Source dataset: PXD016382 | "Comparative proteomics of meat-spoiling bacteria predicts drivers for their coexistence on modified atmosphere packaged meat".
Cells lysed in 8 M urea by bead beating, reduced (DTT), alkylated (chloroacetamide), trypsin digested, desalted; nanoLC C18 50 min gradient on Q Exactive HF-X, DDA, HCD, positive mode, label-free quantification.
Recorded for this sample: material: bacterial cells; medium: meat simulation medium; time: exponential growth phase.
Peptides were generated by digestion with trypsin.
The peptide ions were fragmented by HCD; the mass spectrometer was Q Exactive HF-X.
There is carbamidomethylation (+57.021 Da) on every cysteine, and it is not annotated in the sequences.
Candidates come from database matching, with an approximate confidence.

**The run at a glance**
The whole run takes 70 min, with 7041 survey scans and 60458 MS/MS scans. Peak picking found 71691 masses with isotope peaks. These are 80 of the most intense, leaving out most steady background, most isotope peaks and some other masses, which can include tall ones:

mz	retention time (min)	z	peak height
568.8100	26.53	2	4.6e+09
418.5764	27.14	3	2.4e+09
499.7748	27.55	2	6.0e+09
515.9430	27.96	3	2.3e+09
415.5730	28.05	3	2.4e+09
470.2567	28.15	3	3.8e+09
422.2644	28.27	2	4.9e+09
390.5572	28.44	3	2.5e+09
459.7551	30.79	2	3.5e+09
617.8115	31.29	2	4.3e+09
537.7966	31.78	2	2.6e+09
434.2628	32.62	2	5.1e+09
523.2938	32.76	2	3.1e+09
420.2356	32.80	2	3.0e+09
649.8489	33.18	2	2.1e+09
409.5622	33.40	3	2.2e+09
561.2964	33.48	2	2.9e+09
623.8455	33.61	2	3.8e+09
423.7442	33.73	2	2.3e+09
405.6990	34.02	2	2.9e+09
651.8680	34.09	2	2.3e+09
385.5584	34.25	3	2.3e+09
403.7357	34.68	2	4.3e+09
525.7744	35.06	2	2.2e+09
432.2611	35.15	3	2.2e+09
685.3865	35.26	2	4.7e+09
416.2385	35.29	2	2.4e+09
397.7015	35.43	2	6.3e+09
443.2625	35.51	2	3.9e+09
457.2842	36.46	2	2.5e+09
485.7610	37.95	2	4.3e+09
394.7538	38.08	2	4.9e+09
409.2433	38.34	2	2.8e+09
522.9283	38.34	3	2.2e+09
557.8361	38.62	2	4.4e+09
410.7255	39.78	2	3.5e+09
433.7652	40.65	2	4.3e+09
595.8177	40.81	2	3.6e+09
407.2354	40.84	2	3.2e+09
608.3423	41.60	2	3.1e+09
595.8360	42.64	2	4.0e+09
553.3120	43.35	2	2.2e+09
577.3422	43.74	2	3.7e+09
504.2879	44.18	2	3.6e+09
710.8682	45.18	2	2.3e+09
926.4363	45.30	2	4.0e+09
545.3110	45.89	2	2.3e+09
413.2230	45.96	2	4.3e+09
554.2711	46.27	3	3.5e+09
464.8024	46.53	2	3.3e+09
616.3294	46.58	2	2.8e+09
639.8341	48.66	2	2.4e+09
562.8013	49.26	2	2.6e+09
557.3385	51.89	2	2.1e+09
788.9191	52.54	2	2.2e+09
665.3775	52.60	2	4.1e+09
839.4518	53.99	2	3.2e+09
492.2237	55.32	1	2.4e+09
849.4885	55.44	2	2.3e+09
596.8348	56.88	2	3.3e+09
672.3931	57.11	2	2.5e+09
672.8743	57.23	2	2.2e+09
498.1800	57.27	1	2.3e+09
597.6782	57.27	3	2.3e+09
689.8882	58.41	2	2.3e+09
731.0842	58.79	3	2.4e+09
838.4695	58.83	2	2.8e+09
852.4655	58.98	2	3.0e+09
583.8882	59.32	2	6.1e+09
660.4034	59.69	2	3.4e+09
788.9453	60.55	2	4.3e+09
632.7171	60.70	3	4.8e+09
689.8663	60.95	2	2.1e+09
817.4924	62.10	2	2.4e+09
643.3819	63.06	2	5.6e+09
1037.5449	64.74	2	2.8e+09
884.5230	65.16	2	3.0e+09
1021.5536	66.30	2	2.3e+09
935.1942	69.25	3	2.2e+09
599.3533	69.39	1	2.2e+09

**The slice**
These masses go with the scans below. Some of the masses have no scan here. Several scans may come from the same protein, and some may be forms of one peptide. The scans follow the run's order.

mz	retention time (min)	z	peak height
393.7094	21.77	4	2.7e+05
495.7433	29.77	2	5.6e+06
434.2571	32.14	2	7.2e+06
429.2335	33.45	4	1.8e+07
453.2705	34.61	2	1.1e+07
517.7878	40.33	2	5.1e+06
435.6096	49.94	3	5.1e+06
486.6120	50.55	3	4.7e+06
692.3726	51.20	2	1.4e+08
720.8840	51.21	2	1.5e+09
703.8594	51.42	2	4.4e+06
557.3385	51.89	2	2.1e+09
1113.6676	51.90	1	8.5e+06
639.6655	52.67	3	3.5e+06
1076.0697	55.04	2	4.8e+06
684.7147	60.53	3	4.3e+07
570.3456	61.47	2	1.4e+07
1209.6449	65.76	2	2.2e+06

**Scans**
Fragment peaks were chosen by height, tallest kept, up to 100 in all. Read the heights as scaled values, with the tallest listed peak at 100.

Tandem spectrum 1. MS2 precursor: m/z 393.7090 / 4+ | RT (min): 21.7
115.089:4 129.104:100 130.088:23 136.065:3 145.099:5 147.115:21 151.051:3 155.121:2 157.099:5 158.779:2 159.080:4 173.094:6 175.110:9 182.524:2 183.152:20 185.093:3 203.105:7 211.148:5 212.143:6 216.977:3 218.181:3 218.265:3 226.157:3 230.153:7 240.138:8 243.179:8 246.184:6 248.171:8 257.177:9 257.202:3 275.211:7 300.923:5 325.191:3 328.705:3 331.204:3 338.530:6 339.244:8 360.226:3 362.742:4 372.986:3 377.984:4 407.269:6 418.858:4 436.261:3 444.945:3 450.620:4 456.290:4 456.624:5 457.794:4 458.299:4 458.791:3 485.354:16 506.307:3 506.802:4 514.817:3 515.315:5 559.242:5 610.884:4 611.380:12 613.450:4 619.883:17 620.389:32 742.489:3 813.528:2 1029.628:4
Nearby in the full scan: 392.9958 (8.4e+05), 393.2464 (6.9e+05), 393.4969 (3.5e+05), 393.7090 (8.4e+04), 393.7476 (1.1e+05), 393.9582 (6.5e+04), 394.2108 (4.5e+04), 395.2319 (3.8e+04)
Candidate sequences: none found

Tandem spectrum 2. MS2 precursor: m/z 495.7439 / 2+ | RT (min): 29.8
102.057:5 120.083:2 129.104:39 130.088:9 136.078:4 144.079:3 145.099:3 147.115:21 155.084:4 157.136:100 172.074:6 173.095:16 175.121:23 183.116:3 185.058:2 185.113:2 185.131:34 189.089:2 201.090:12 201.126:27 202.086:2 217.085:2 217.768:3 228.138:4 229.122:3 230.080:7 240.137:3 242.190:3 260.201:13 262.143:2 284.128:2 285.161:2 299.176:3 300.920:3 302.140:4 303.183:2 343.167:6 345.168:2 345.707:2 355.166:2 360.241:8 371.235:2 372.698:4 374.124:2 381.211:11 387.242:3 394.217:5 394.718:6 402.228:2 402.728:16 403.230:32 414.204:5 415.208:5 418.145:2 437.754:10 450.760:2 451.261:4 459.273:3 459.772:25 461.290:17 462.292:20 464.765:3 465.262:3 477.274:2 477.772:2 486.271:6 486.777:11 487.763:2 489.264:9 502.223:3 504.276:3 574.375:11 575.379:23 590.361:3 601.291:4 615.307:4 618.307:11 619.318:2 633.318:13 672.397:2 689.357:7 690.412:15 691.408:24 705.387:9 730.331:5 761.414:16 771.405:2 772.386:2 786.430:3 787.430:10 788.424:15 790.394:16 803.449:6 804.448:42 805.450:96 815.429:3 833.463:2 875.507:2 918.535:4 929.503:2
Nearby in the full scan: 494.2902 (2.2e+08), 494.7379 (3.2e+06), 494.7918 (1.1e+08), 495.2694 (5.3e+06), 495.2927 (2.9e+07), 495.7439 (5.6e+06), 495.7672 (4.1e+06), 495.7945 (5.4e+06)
Candidate sequences:
- AETAEWQR | 90%
From: Nuclease SbcCD subunit C (BTBSAS_190030, A0A2X0S0K7)
Annotated peaks:
E immonium	102.057
a_2	173.095
y_1	175.121
b_2	201.090
b_3-H2O	284.128
b_3	302.140
y_2	303.183
b_4-H2O	355.166
y_3	489.264
b_5	502.223
y_4	618.307
y_6-H2O	772.386
y_6	790.394

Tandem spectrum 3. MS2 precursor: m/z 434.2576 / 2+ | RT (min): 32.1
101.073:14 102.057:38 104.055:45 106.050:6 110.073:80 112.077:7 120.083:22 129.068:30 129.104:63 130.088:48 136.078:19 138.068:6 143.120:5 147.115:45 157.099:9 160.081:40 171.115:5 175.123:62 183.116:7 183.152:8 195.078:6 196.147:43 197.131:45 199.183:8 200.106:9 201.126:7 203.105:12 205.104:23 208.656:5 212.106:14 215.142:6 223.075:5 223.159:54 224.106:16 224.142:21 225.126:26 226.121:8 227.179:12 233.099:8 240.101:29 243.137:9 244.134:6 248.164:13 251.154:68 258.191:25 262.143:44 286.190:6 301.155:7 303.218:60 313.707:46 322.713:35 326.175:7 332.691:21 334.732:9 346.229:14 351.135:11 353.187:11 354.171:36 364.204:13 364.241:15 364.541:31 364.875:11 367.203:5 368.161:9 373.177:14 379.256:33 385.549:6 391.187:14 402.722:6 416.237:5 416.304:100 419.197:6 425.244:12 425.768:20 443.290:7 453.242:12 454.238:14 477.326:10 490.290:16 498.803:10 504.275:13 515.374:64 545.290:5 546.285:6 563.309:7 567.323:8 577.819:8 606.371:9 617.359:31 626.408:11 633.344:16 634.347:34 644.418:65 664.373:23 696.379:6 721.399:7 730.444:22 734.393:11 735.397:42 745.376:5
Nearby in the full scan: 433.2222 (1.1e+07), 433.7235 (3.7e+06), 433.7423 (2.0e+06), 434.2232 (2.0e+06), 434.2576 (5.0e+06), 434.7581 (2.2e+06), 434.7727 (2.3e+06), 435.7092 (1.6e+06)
Candidate sequences:
- HLIIEDK | 99%
From: DUF218 domain-containing protein (CNY62_04020, A0A1D2LUT9)
Annotated peaks:
E immonium	102.057
H immonium	110.073
y_1-H2O	129.104
y_1-NH3	130.088
y_1	147.115
a_2	223.159
y_2-H2O	244.134
b_2	251.154
y_2	262.143
b_3-H2O	346.229
b_3	364.241
y_3-H2O	373.177
y_3	391.187
b_4	477.326
y_4	504.275
b_5	606.371
y_5	617.359
b_6	721.399
y_6	730.444
Probable co-eluting peptide: TTPLSYGK, charge 2, m/z 433.74; its peaks: b_2 203.105, y_3 367.203, y_4 454.238, y_5 567.323, y_6 664.373

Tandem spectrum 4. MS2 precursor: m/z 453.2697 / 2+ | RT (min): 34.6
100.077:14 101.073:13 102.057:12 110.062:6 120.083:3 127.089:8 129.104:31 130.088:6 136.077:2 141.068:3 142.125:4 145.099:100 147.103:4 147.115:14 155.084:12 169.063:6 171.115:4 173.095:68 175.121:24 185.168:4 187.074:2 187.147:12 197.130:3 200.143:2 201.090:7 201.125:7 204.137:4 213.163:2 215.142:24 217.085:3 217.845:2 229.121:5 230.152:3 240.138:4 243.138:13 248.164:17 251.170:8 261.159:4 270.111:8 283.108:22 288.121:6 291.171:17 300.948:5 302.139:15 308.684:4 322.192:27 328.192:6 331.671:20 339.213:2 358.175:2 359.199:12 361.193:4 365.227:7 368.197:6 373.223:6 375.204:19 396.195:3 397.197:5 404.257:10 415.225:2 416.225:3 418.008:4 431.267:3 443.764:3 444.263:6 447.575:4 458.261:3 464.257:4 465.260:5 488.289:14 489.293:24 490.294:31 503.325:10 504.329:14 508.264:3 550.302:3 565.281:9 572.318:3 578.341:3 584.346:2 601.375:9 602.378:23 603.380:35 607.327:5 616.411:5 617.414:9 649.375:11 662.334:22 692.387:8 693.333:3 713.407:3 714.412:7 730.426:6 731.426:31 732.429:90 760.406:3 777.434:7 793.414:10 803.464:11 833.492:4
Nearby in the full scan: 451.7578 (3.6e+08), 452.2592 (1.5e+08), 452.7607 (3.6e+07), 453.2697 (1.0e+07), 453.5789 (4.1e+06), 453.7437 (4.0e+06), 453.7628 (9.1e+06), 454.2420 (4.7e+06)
Candidate sequences:
- KQVIDFR | 90%
From: Nuclease SbcCD subunit C (BTBSAS_190030, A0A2X0S0K7)
Annotated peaks:
Q immonium	101.073
F immonium	120.083
y_1	175.121
b_2-NH3	240.138
y_2	322.192
parent-H2O++	444.263
y_4	550.302
b_5	584.346
y_5	649.375
b_6-H2O	713.407
b_6	731.426
y_6-NH3	760.406
y_6	777.434
Probable co-eluting peptide: ATDIVISGK, charge 2, m/z 452.27; its peaks: y_1 147.115, b_2 173.095, y_2 204.137, b_3 288.121, y_3 291.171, y_4 404.257, y_5 503.325, y_6 616.411

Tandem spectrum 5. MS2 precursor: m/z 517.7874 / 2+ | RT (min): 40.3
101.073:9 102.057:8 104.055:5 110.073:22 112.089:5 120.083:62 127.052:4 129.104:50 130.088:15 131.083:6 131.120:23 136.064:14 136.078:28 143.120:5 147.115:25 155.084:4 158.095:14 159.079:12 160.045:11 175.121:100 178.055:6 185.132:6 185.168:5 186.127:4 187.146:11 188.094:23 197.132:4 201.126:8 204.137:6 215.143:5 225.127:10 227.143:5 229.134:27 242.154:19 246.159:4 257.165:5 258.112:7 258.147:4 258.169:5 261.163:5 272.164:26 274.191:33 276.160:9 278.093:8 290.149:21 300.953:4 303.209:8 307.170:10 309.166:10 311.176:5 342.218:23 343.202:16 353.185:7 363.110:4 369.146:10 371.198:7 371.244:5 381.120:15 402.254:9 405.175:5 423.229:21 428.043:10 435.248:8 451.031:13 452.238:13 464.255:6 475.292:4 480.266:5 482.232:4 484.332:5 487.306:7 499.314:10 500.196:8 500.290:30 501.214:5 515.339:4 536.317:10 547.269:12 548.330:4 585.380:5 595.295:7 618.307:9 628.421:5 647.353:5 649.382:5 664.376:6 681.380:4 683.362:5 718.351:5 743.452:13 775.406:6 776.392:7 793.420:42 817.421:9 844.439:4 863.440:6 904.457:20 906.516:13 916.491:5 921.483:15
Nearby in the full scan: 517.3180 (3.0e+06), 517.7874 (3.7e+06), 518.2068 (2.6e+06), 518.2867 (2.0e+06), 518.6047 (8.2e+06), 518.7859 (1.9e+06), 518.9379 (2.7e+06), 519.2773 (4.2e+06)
Candidate sequences:
- IQEQLFEK | 99%
From: Nuclease SbcCD subunit C (BTBSAS_190030, A0A2X0S0K7)
Annotated peaks:
Q immonium	101.073
E immonium	102.057
F immonium	120.083
y_1-H2O	129.104
y_1-NH3	130.088
y_1	147.115
b_2-NH3	225.127
b_2	242.154
y_2-H2O	258.147
y_2	276.160
a_3	343.202
b_3-H2O	353.185
b_3	371.198
y_3	423.229
y_7-H2O++	452.238
b_4-NH3	482.232
y_4	536.317
y_5-NH3	647.353
y_5	664.376
y_6-H2O	775.406
y_6-NH3	776.392
y_6	793.420
y_7-NH3	904.457
y_7	921.483
Probable co-eluting peptide: RFNEATGETLLM[Oxidation]R, charge 3, m/z 518.60; its peaks: y_1 175.121, y_3 435.248, b_4 547.269, y_4 548.330, b_5 618.307, y_5 649.382

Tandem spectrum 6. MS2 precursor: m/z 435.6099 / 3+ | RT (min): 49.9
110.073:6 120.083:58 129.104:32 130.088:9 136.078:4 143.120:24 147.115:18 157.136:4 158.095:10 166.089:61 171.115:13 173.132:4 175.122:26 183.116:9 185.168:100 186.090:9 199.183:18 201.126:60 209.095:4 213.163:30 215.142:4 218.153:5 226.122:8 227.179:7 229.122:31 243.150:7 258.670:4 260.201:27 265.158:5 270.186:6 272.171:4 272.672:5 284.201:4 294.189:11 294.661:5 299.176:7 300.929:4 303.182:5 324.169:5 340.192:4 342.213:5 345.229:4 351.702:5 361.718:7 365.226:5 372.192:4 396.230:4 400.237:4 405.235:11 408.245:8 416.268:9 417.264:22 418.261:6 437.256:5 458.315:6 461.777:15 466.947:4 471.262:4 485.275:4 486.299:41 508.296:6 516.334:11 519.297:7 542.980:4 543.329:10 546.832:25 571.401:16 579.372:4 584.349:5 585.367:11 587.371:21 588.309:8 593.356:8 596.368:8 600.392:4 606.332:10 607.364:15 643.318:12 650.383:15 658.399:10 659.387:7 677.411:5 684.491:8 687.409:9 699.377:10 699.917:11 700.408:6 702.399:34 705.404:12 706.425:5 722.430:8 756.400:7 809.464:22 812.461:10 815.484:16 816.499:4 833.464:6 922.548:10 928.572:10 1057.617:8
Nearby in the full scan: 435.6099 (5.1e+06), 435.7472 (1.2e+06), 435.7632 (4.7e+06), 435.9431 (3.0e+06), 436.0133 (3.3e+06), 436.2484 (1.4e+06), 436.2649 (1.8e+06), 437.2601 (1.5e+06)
Candidate sequences:
- LVGIISHVPELK | 99%
From: Nuclease SbcCD subunit C (BTBSAS_190030, A0A2X0S0K7)
Annotated peaks:
H immonium	110.073
y_1-H2O	129.104
y_1-NH3	130.088
y_1	147.115
a_2	185.168
b_2	213.163
y_2	260.201
b_3	270.186
internal GII	284.201
internal SHV	324.169
internal PEL	340.192
y_6++	361.718
y_7-H2O++	396.230
y_7++	405.235
internal ISHV	437.256
y_8++	461.777
y_4	486.299
y_10++	546.832
y_5	585.367
y_11++	596.368
y_6-NH3	705.404
y_6	722.430
y_7	809.464
y_8	922.548
Probable co-eluting peptide: IDLVNKEILDAVNKR, charge 4, m/z 435.76; its peaks: y_1 175.122, b_2 229.122, y_3 417.264, y_4 516.334, y_5 587.371, y_6 702.399, b_7 812.461, y_7 815.484, y_8 928.572, y_9 1057.617

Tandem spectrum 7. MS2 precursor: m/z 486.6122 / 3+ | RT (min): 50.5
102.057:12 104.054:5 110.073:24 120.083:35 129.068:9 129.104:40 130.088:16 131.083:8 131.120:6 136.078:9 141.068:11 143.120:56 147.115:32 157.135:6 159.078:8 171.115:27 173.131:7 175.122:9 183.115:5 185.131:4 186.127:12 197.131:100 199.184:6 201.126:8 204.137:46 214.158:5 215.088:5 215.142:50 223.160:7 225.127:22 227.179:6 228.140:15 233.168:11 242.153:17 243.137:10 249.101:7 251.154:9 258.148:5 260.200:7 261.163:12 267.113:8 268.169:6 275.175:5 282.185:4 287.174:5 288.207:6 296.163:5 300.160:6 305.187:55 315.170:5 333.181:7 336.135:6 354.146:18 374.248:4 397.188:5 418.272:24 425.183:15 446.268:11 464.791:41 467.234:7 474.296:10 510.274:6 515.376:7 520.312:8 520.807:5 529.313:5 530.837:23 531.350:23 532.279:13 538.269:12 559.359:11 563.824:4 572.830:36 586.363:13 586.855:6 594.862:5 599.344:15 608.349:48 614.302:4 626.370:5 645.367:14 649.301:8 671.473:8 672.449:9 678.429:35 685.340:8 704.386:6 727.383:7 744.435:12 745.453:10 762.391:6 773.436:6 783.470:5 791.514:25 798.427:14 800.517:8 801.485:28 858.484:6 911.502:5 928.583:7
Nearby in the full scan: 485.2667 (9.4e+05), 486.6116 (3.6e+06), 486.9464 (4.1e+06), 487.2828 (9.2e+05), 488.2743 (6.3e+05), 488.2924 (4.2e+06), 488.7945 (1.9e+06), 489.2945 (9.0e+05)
Candidate sequences:
- ELASEHIFLITGK | 99%
From: Nuclease SbcCD subunit C (BTBSAS_190030, A0A2X0S0K7)
Annotated peaks:
a_1	102.057
H immonium	110.073
F immonium	120.083
y_1-H2O	129.104
y_1-NH3	130.088
internal AS-CO	131.083
internal AS-H2O	141.068
y_1	147.115
internal LA-CO	157.135
internal AS	159.078
internal LA	185.131
y_2-H2O	186.127
internal LI-CO	199.184
y_4-NH3++	201.126
y_2	204.137
a_2	215.142
internal HI-CO	223.160
b_2-H2O	225.127
internal LI	227.179
internal IF-CO	233.168
b_2	243.137
internal EH-H2O	249.101
internal HI	251.154
internal IF	261.163
internal EH	267.113
y_3-H2O	287.174
b_3-H2O	296.163
y_3	305.187
internal SEH-H2O	336.135
internal SEH	354.146
internal IFL	374.248
y_4	418.272
internal ASEH	425.183
y_8++	464.791
internal SEHI	467.234
y_9-H2O++	520.312
y_9++	529.313
y_10-H2O++	563.824
y_10++	572.830
y_11-H2O++	599.344
y_11++	608.349
b_6-H2O	649.301
y_6	678.429
b_7-H2O	762.391
y_7	791.514
y_8	928.583

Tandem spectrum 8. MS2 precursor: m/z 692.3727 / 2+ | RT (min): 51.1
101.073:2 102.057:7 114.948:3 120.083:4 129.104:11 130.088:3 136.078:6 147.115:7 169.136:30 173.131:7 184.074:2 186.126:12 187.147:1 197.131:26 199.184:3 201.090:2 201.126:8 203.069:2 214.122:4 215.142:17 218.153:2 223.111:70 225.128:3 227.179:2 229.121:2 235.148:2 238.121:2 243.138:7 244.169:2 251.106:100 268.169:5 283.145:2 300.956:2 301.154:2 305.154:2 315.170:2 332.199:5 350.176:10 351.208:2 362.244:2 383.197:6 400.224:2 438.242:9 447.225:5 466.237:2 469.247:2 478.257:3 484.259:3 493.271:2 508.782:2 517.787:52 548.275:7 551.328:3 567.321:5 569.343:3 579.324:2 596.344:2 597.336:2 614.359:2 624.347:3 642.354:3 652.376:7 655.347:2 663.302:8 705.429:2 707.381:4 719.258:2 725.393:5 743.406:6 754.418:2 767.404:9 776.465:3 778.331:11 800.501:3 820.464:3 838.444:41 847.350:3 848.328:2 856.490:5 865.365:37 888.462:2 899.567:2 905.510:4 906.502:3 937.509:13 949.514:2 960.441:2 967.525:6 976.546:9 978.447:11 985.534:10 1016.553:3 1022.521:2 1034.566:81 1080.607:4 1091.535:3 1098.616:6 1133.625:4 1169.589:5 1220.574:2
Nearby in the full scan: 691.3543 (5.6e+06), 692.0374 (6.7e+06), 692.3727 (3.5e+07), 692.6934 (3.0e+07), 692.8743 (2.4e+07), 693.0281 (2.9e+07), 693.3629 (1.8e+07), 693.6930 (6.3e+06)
Candidate sequences:
- SYVPVADTISGFK | 99%
From: ATP synthase subunit beta (atpD, A0A2X0QPK8)
Annotated peaks:
F immonium	120.083
y_1-H2O	129.104
y_1-NH3	130.088
Y immonium	136.078
y_1	147.115
internal VP-CO	169.136
internal IS-CO	173.131
internal TI-CO	187.147
internal VP	197.131
internal IS	201.126
internal TI	215.142
a_2	223.111
b_2	251.106
internal PVA	268.169
b_3	350.176
y_3	351.208
internal PVAD	383.197
y_4	438.242
y_10-H2O++	508.782
y_10++	517.787
y_5	551.328
y_11++	567.321
internal PVADTI	597.336
y_6	652.376
y_7	767.404
y_8	838.444
y_9	937.509
y_10-H2O	1016.553
y_10	1034.566
y_11	1133.625

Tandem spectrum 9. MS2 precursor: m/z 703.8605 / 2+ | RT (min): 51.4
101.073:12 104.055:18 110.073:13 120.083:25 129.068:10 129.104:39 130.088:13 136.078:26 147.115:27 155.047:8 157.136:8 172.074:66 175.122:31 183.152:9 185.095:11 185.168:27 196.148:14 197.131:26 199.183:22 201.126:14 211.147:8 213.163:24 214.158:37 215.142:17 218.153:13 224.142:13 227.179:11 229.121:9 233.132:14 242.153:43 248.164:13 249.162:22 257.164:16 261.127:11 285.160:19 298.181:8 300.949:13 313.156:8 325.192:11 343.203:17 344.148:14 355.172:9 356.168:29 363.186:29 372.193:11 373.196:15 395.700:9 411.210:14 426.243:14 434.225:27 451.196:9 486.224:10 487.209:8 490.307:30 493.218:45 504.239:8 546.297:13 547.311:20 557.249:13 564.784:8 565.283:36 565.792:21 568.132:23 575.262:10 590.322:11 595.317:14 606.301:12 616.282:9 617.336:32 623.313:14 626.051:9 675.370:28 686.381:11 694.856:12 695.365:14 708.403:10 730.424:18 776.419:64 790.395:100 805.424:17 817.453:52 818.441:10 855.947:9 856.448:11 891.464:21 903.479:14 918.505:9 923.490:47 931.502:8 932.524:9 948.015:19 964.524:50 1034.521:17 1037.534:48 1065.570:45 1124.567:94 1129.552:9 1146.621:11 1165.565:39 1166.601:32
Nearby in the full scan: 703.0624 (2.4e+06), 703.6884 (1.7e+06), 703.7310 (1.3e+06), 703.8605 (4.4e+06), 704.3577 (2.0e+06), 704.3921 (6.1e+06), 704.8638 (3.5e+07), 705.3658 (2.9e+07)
Candidate sequences:
- QIMMIPQNEFR | 99%
From: Nuclease SbcCD subunit C (BTBSAS_190030, A0A2X0S0K7)
Annotated peaks:
a_1	101.073
M immonium	104.055
F immonium	120.083
y_1	175.122
a_2	214.158
b_2-H2O	224.142
b_2	242.153
b_3-NH3	356.168
b_3	373.196
y_6++	395.700
b_4-H2O	486.224
b_4-NH3	487.209
b_4	504.239
y_4	565.283
internal PQNEF	616.282
parent-H2O++	694.856
y_6	790.395
y_7	903.479
y_8	1034.521
y_9	1165.565

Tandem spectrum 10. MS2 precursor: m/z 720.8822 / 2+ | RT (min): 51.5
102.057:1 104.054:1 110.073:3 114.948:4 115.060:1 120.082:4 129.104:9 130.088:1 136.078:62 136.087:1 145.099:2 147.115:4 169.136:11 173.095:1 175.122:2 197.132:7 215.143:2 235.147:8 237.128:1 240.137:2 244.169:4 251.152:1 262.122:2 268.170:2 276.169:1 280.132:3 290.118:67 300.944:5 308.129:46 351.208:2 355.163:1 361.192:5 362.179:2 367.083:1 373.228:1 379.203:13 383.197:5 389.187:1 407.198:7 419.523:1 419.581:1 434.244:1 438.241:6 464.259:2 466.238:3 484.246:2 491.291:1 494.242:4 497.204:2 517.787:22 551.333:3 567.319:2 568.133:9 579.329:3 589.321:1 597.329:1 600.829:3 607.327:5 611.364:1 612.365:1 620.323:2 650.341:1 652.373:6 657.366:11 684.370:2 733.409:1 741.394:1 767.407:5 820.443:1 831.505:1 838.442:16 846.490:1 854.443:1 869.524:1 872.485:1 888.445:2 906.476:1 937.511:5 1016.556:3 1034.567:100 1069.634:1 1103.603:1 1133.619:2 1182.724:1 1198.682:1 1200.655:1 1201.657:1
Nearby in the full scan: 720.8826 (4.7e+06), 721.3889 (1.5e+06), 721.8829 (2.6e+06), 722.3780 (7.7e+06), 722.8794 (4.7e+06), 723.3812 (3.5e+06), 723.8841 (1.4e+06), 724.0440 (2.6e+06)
Relative to scan 8, this peptide measures about 57.02 Da heavier. The two peak together, so the shorter may have broken off the longer in the ion source. Recurring here: that scan's y_4, y_6, y_7, y_8, y_9, y_10, y_10++ and y_11++. Shifted by that mass: scan 8's b_2 to 308.129 (b_3 here), b_3 to 407.198 (b_4 here).
Candidate sequences:
- GSYVPVADTISGFK | 99%
From: ATP synthase subunit beta (atpD, A0A2X0QPK8)
Annotated peaks:
F immonium	120.082
y_1-H2O	129.104
y_1-NH3	130.088
Y immonium	136.078
y_1	147.115
internal VP-CO	169.136
internal VP	197.132
internal TI	215.143
internal PVA	268.170
a_3	280.132
b_3-H2O	290.118
b_3	308.129
y_3	351.208
a_4	379.203
internal PVAD	383.197
b_4-H2O	389.187
b_4	407.198
y_4	438.241
internal PVADT	484.246
y_10++	517.787
y_11++	567.319
internal PVADTI	597.329
y_6	652.373
y_7	767.407
y_8	838.442
y_9	937.511
y_10-H2O	1016.556
y_10	1034.567

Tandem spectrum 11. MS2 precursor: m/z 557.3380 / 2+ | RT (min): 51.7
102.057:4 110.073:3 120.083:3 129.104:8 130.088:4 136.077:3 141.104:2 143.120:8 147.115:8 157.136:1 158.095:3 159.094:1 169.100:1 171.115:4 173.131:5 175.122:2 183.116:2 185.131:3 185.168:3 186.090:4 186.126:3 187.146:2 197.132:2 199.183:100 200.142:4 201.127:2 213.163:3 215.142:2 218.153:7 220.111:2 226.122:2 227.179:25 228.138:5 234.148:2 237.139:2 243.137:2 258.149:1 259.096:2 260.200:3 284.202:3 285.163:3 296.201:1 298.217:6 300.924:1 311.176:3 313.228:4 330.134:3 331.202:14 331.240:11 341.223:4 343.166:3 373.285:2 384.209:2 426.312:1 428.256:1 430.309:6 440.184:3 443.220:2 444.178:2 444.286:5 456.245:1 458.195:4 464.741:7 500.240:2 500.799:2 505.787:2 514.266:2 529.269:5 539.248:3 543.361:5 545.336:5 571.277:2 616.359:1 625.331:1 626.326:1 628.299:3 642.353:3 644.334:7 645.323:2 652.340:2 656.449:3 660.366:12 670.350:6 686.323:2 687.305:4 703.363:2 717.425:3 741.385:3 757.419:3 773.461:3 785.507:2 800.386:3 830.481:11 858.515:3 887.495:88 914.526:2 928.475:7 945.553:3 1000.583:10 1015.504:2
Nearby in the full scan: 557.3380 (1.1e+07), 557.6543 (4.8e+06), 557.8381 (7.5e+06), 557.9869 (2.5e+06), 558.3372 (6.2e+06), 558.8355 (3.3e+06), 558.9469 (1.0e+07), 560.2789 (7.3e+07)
Candidate sequences:
- LLGGIDDVIAK | 99%
From: ATP synthase subunit beta (atpD, A0A2X0QPK8)
Annotated peaks:
y_1-H2O	129.104
y_1-NH3	130.088
internal LG-CO	143.120
y_1	147.115
internal IA-CO	157.136
internal LG	171.115
internal IA	185.131
internal VI-CO	185.168
a_2	199.183
y_2-H2O	200.142
y_2-NH3	201.127
internal VI	213.163
y_2	218.153
b_2	227.179
internal LGG	228.138
b_3	284.202
y_3-H2O	313.228
internal DDV	330.134
y_3	331.240
b_4	341.223
internal GGID	343.166
y_4	430.309
internal IDDV	443.220
y_10++	500.799
y_5	545.336
y_6-H2O	642.353
y_6	660.366
y_8	830.481
y_9	887.495
y_10	1000.583
Probable co-eluting peptide: SEKGELIEEIVLPSK, charge 3, m/z 557.65; its peaks: y_2 234.148, y_3 331.202, y_4 444.286, y_5 543.361, b_6 644.334, b_7 757.419, y_8 914.526, b_9 1015.504

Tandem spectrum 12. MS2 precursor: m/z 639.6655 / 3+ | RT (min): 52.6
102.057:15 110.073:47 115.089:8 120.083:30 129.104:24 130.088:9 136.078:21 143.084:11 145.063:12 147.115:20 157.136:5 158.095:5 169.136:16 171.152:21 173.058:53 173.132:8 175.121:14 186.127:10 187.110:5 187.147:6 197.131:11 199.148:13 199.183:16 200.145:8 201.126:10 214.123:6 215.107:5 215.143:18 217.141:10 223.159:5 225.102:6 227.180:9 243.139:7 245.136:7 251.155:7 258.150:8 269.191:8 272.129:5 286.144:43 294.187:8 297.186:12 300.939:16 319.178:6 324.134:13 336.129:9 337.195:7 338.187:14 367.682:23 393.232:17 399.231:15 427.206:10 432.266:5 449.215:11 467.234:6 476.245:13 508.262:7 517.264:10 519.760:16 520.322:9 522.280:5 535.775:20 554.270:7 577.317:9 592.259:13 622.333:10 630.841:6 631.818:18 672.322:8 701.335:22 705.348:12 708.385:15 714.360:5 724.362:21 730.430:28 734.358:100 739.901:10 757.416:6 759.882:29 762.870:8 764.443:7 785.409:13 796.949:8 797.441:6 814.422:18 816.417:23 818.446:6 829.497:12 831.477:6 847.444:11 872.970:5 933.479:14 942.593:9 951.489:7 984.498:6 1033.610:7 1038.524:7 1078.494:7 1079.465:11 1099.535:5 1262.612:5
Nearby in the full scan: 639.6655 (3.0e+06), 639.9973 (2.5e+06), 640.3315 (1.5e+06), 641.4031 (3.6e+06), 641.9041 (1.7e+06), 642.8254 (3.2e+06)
Candidate sequences:
- [Carbamyl]-EILAGKYDHLPEDAFR | 90%
From: ATP synthase subunit beta (atpD, A0A2X0QPK8)
Annotated peaks:
E immonium	102.057
H immonium	110.073
F immonium	120.083
Y immonium	136.078
a_1	145.063
y_1-NH3	158.095
b_1	173.058
y_1	175.121
internal GK	186.127
internal IL-CO	199.183
internal HL-CO	223.159
internal IL	227.180
internal HL	251.155
a_2	258.150
b_2	286.144
y_6++	367.682
y_3	393.232
b_3	399.231
y_4	508.262
b_9++	535.775
y_12++	724.362
y_6	734.358
y_13++	759.882
b_13++	762.870
y_14++	816.417
b_7	818.446
y_7	847.444
y_15++	872.970
b_8	933.479
y_8	984.498
y_9	1099.535
y_10	1262.612

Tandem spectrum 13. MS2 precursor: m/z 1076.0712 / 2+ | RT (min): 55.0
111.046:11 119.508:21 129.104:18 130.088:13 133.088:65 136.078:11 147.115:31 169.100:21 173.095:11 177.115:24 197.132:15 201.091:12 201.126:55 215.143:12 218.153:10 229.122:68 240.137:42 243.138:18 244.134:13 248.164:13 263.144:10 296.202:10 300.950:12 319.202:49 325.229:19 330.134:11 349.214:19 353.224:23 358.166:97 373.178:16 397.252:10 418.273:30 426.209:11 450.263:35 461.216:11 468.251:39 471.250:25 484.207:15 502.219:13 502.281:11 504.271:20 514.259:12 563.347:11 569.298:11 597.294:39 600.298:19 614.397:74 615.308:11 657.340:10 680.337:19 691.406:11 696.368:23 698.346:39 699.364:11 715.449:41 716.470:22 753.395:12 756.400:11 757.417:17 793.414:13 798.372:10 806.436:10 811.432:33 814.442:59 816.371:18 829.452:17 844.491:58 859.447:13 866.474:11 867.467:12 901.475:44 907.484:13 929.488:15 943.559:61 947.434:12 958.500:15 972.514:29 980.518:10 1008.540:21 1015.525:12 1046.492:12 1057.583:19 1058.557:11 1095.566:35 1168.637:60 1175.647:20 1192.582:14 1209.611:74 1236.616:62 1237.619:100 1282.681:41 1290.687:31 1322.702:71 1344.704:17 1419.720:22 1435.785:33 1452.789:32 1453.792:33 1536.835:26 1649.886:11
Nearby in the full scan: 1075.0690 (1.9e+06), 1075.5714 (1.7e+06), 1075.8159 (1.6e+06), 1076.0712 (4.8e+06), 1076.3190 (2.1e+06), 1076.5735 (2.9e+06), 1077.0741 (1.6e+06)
Candidate sequences:
- TAAEELTLLNSTTDQLTTTK | 99%
From: Nuclease SbcCD subunit C (BTBSAS_190030, A0A2X0S0K7)
Annotated peaks:
y_1-H2O	129.104
y_1-NH3	130.088
y_1	147.115
b_2	173.095
b_3	244.134
y_2	248.164
internal AEE	330.134
y_3	349.214
b_4	373.178
y_4	450.263
b_5-H2O	484.207
b_5	502.219
y_5	563.347
b_6-H2O	597.294
b_6	615.308
y_6	691.406
b_7-H2O	698.346
y_7	806.436
b_8-H2O	811.432
b_8	829.452
y_8	907.484
y_9	1008.540
y_10	1095.566
y_11-NH3	1192.582
y_11	1209.611
y_12	1322.702
y_13	1435.785
y_14	1536.835

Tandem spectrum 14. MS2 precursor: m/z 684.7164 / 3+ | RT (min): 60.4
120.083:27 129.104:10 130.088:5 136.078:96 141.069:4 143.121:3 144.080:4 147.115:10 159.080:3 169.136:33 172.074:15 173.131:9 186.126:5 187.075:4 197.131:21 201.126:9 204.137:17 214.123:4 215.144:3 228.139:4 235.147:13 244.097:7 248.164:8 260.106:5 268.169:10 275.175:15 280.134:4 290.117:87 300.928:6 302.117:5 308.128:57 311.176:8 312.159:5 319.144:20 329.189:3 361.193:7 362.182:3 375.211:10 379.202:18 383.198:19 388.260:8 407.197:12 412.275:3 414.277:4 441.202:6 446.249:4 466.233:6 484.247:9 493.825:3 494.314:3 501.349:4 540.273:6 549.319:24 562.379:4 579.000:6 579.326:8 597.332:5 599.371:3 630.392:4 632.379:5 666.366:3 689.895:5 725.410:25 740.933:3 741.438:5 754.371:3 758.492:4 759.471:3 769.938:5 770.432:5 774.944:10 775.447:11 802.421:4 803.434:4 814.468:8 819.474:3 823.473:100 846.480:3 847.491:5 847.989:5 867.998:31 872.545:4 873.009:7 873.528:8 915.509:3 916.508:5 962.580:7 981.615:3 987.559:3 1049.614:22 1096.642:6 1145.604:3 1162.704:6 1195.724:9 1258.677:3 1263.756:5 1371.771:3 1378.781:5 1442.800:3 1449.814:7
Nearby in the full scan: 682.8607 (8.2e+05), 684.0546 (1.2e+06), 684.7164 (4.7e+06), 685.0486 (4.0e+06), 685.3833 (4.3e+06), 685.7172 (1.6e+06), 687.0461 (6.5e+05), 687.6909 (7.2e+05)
Relative to scan 10, the neutral mass is about 611.38 Da heavier. The peaks in common include that scan's b_3, b_4 and y_1. Moved by the same mass: that scan's y_3 to 962.580 (y_9 here), y_4 to 1049.614 (y_10 here), y_6 to 1263.756 (y_12 here), y_7 to 1378.781 (y_13 here), y_8 to 1449.814 (y_14 here).
Candidate sequences:
- GSYVPVADTISGFKEILAGK | 99%
From: ATP synthase subunit beta (atpD, A0A2X0QPK8)
Annotated peaks:
F immonium	120.083
y_1-H2O	129.104
y_1-NH3	130.088
Y immonium	136.078
y_1	147.115
internal AD-CO	159.080
internal VP-CO	169.136
internal IS-CO	173.131
y_2-H2O	186.126
internal AD	187.075
internal VP	197.131
internal IS	201.126
y_2	204.137
internal TI	215.144
internal PVA	268.169
y_3	275.175
a_3	280.134
b_3-H2O	290.117
b_3	308.128
a_4	379.202
internal PVAD	383.198
y_4	388.260
b_4	407.197
internal PVADT	484.247
y_5	501.349
internal PVADTI	597.332
y_6	630.392
y_12++	632.379
y_13++	689.895
y_14++	725.410
y_7	758.492
y_15++	774.944
y_15++ M+1	775.447
y_16-H2O++	814.468
y_16++	823.473
y_17++	873.009
y_9	962.580
y_10	1049.614
y_11	1162.704
y_12	1263.756
y_13	1378.781
y_14	1449.814

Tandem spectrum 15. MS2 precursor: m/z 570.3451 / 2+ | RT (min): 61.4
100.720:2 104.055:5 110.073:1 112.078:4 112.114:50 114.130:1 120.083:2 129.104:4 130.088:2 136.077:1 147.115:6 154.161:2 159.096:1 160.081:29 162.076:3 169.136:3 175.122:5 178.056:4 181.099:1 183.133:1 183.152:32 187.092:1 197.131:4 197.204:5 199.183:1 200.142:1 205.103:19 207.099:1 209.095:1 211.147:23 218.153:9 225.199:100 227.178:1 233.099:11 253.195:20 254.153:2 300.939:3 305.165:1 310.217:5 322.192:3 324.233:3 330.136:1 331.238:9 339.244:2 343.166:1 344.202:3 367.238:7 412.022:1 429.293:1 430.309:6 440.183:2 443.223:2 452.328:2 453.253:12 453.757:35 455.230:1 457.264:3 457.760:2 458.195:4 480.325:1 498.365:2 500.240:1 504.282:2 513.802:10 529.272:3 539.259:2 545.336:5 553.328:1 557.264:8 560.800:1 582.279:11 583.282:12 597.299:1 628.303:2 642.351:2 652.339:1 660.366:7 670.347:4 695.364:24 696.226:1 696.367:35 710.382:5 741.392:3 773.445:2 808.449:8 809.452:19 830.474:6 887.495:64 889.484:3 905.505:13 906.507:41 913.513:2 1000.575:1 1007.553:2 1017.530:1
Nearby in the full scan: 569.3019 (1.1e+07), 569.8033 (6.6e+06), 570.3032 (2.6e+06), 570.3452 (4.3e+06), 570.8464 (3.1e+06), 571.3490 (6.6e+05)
Against scan 11, the neutral mass is about 26.01 Da heavier. Shared peaks include scan 11's y_2, y_3, y_4, y_5, y_6, y_8, y_9 and y_10. Moved by the same mass: that scan's b_2 to 253.195, b_3 to 310.217, b_4 to 367.238.
Candidate sequences:
- [Delta:H(2)C(2)]-LLGGIDDVIAK | 85%
- something else | 15%
From: ATP synthase subunit beta (atpD, A0A2X0QPK8)
Annotated peaks:
a_1	112.114
y_1-H2O	129.104
y_1-NH3	130.088
y_1	147.115
y_2-H2O	200.142
y_2	218.153
a_2	225.199
b_2	253.195
b_3	310.217
internal DDV	330.136
y_3	331.238
a_4	339.244
internal GGID	343.166
b_4	367.238
y_4	430.309
internal IDDV	443.223
a_5	452.328
b_5	480.325
y_5	545.336
y_6-H2O	642.351
y_6	660.366
b_7	710.382
y_7	773.445
b_8	809.452
y_8	830.474
y_9	887.495
y_10	1000.575

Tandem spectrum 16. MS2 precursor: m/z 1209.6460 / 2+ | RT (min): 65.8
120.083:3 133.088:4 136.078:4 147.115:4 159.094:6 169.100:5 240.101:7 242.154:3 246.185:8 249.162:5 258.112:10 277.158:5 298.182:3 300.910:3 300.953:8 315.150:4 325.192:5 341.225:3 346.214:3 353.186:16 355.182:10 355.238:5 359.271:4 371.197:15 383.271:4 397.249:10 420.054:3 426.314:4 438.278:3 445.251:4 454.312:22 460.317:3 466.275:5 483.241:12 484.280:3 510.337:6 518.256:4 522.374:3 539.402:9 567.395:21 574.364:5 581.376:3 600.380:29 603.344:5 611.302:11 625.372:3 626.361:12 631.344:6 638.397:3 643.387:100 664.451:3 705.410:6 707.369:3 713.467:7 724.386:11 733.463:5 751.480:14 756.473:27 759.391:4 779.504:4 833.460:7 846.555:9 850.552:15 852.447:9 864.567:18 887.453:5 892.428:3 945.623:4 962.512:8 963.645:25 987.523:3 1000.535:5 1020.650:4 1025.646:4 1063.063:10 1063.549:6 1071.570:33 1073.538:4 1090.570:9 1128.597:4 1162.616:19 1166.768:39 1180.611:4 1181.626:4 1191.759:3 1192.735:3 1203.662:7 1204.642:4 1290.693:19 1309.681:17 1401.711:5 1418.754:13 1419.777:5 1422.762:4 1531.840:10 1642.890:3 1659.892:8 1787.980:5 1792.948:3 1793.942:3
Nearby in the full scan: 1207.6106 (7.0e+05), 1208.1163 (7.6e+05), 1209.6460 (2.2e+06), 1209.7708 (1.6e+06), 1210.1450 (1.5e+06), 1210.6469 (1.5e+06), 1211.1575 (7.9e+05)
Candidate sequences:
- YLPAWQQLQSLQEQMNTIVK | 99%
From: Nuclease SbcCD subunit C (BTBSAS_190030, A0A2X0S0K7)
Annotated peaks:
Y immonium	136.078
y_1	147.115
W immonium	159.094
y_2	246.185
a_2	249.162
b_2	277.158
a_3	346.214
internal LQE-H2O	353.186
internal PAW	355.182
y_3	359.271
internal LQE	371.197
b_4	445.251
y_4	460.317
internal PAWQ	483.241
y_5	574.364
internal PAWQQ	611.302
y_6	705.410
internal PAWQQL	724.386
b_6	759.391
y_7	833.460
b_7	887.453
y_8	962.512
y_16++	987.523
b_8	1000.535
y_18-NH3++	1063.063
y_18++	1071.570
y_9-NH3	1073.538
y_9	1090.570
b_9	1128.597
y_10	1203.662
y_11	1290.693
y_12-NH3	1401.711
y_12	1418.754
y_13	1531.840
y_14	1659.892

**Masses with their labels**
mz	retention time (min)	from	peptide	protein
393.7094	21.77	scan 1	no label	-
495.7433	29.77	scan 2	AETAEWQR	Nuclease SbcCD subunit C (A0A2X0S0K7)
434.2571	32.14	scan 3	HLIIEDK	DUF218 domain-containing protein (A0A1D2LUT9)
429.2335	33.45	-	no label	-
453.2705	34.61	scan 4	KQVIDFR	Nuclease SbcCD subunit C (A0A2X0S0K7)
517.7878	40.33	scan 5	IQEQLFEK	Nuclease SbcCD subunit C (A0A2X0S0K7)
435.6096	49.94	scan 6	LVGIISHVPELK	Nuclease SbcCD subunit C (A0A2X0S0K7)
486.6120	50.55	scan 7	ELASEHIFLITGK	Nuclease SbcCD subunit C (A0A2X0S0K7)
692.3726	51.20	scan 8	SYVPVADTISGFK	atpD
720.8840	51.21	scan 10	GSYVPVADTISGFK	atpD
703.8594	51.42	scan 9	QIMMIPQNEFR	Nuclease SbcCD subunit C (A0A2X0S0K7)
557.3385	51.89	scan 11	LLGGIDDVIAK	atpD
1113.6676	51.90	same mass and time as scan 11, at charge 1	LLGGIDDVIAK	atpD
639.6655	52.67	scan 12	[Carbamyl]-EILAGKYDHLPEDAFR	atpD
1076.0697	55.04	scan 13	TAAEELTLLNSTTDQLTTTK	Nuclease SbcCD subunit C (A0A2X0S0K7)
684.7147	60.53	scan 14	GSYVPVADTISGFKEILAGK	atpD
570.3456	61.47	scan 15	[Delta:H(2)C(2)]-LLGGIDDVIAK	atpD
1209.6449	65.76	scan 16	YLPAWQQLQSLQEQMNTIVK	Nuclease SbcCD subunit C (A0A2X0S0K7)

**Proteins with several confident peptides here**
- Scans 2, 4, 5, 6, 7, 9, 13 and 16: 8 peptides of Nuclease SbcCD subunit C (BTBSAS_190030, A0A2X0S0K7). These scans cover residues 17-36, 152-162, 188-195, 338-357, 372-399 and 996-1007 of its 1030 residues.
- Scans 8, 10, 11, 12, 14 and 15: 5 peptides of ATP synthase subunit beta (atpD, A0A2X0QPK8). These scans cover residues 428-468 of its 476 residues.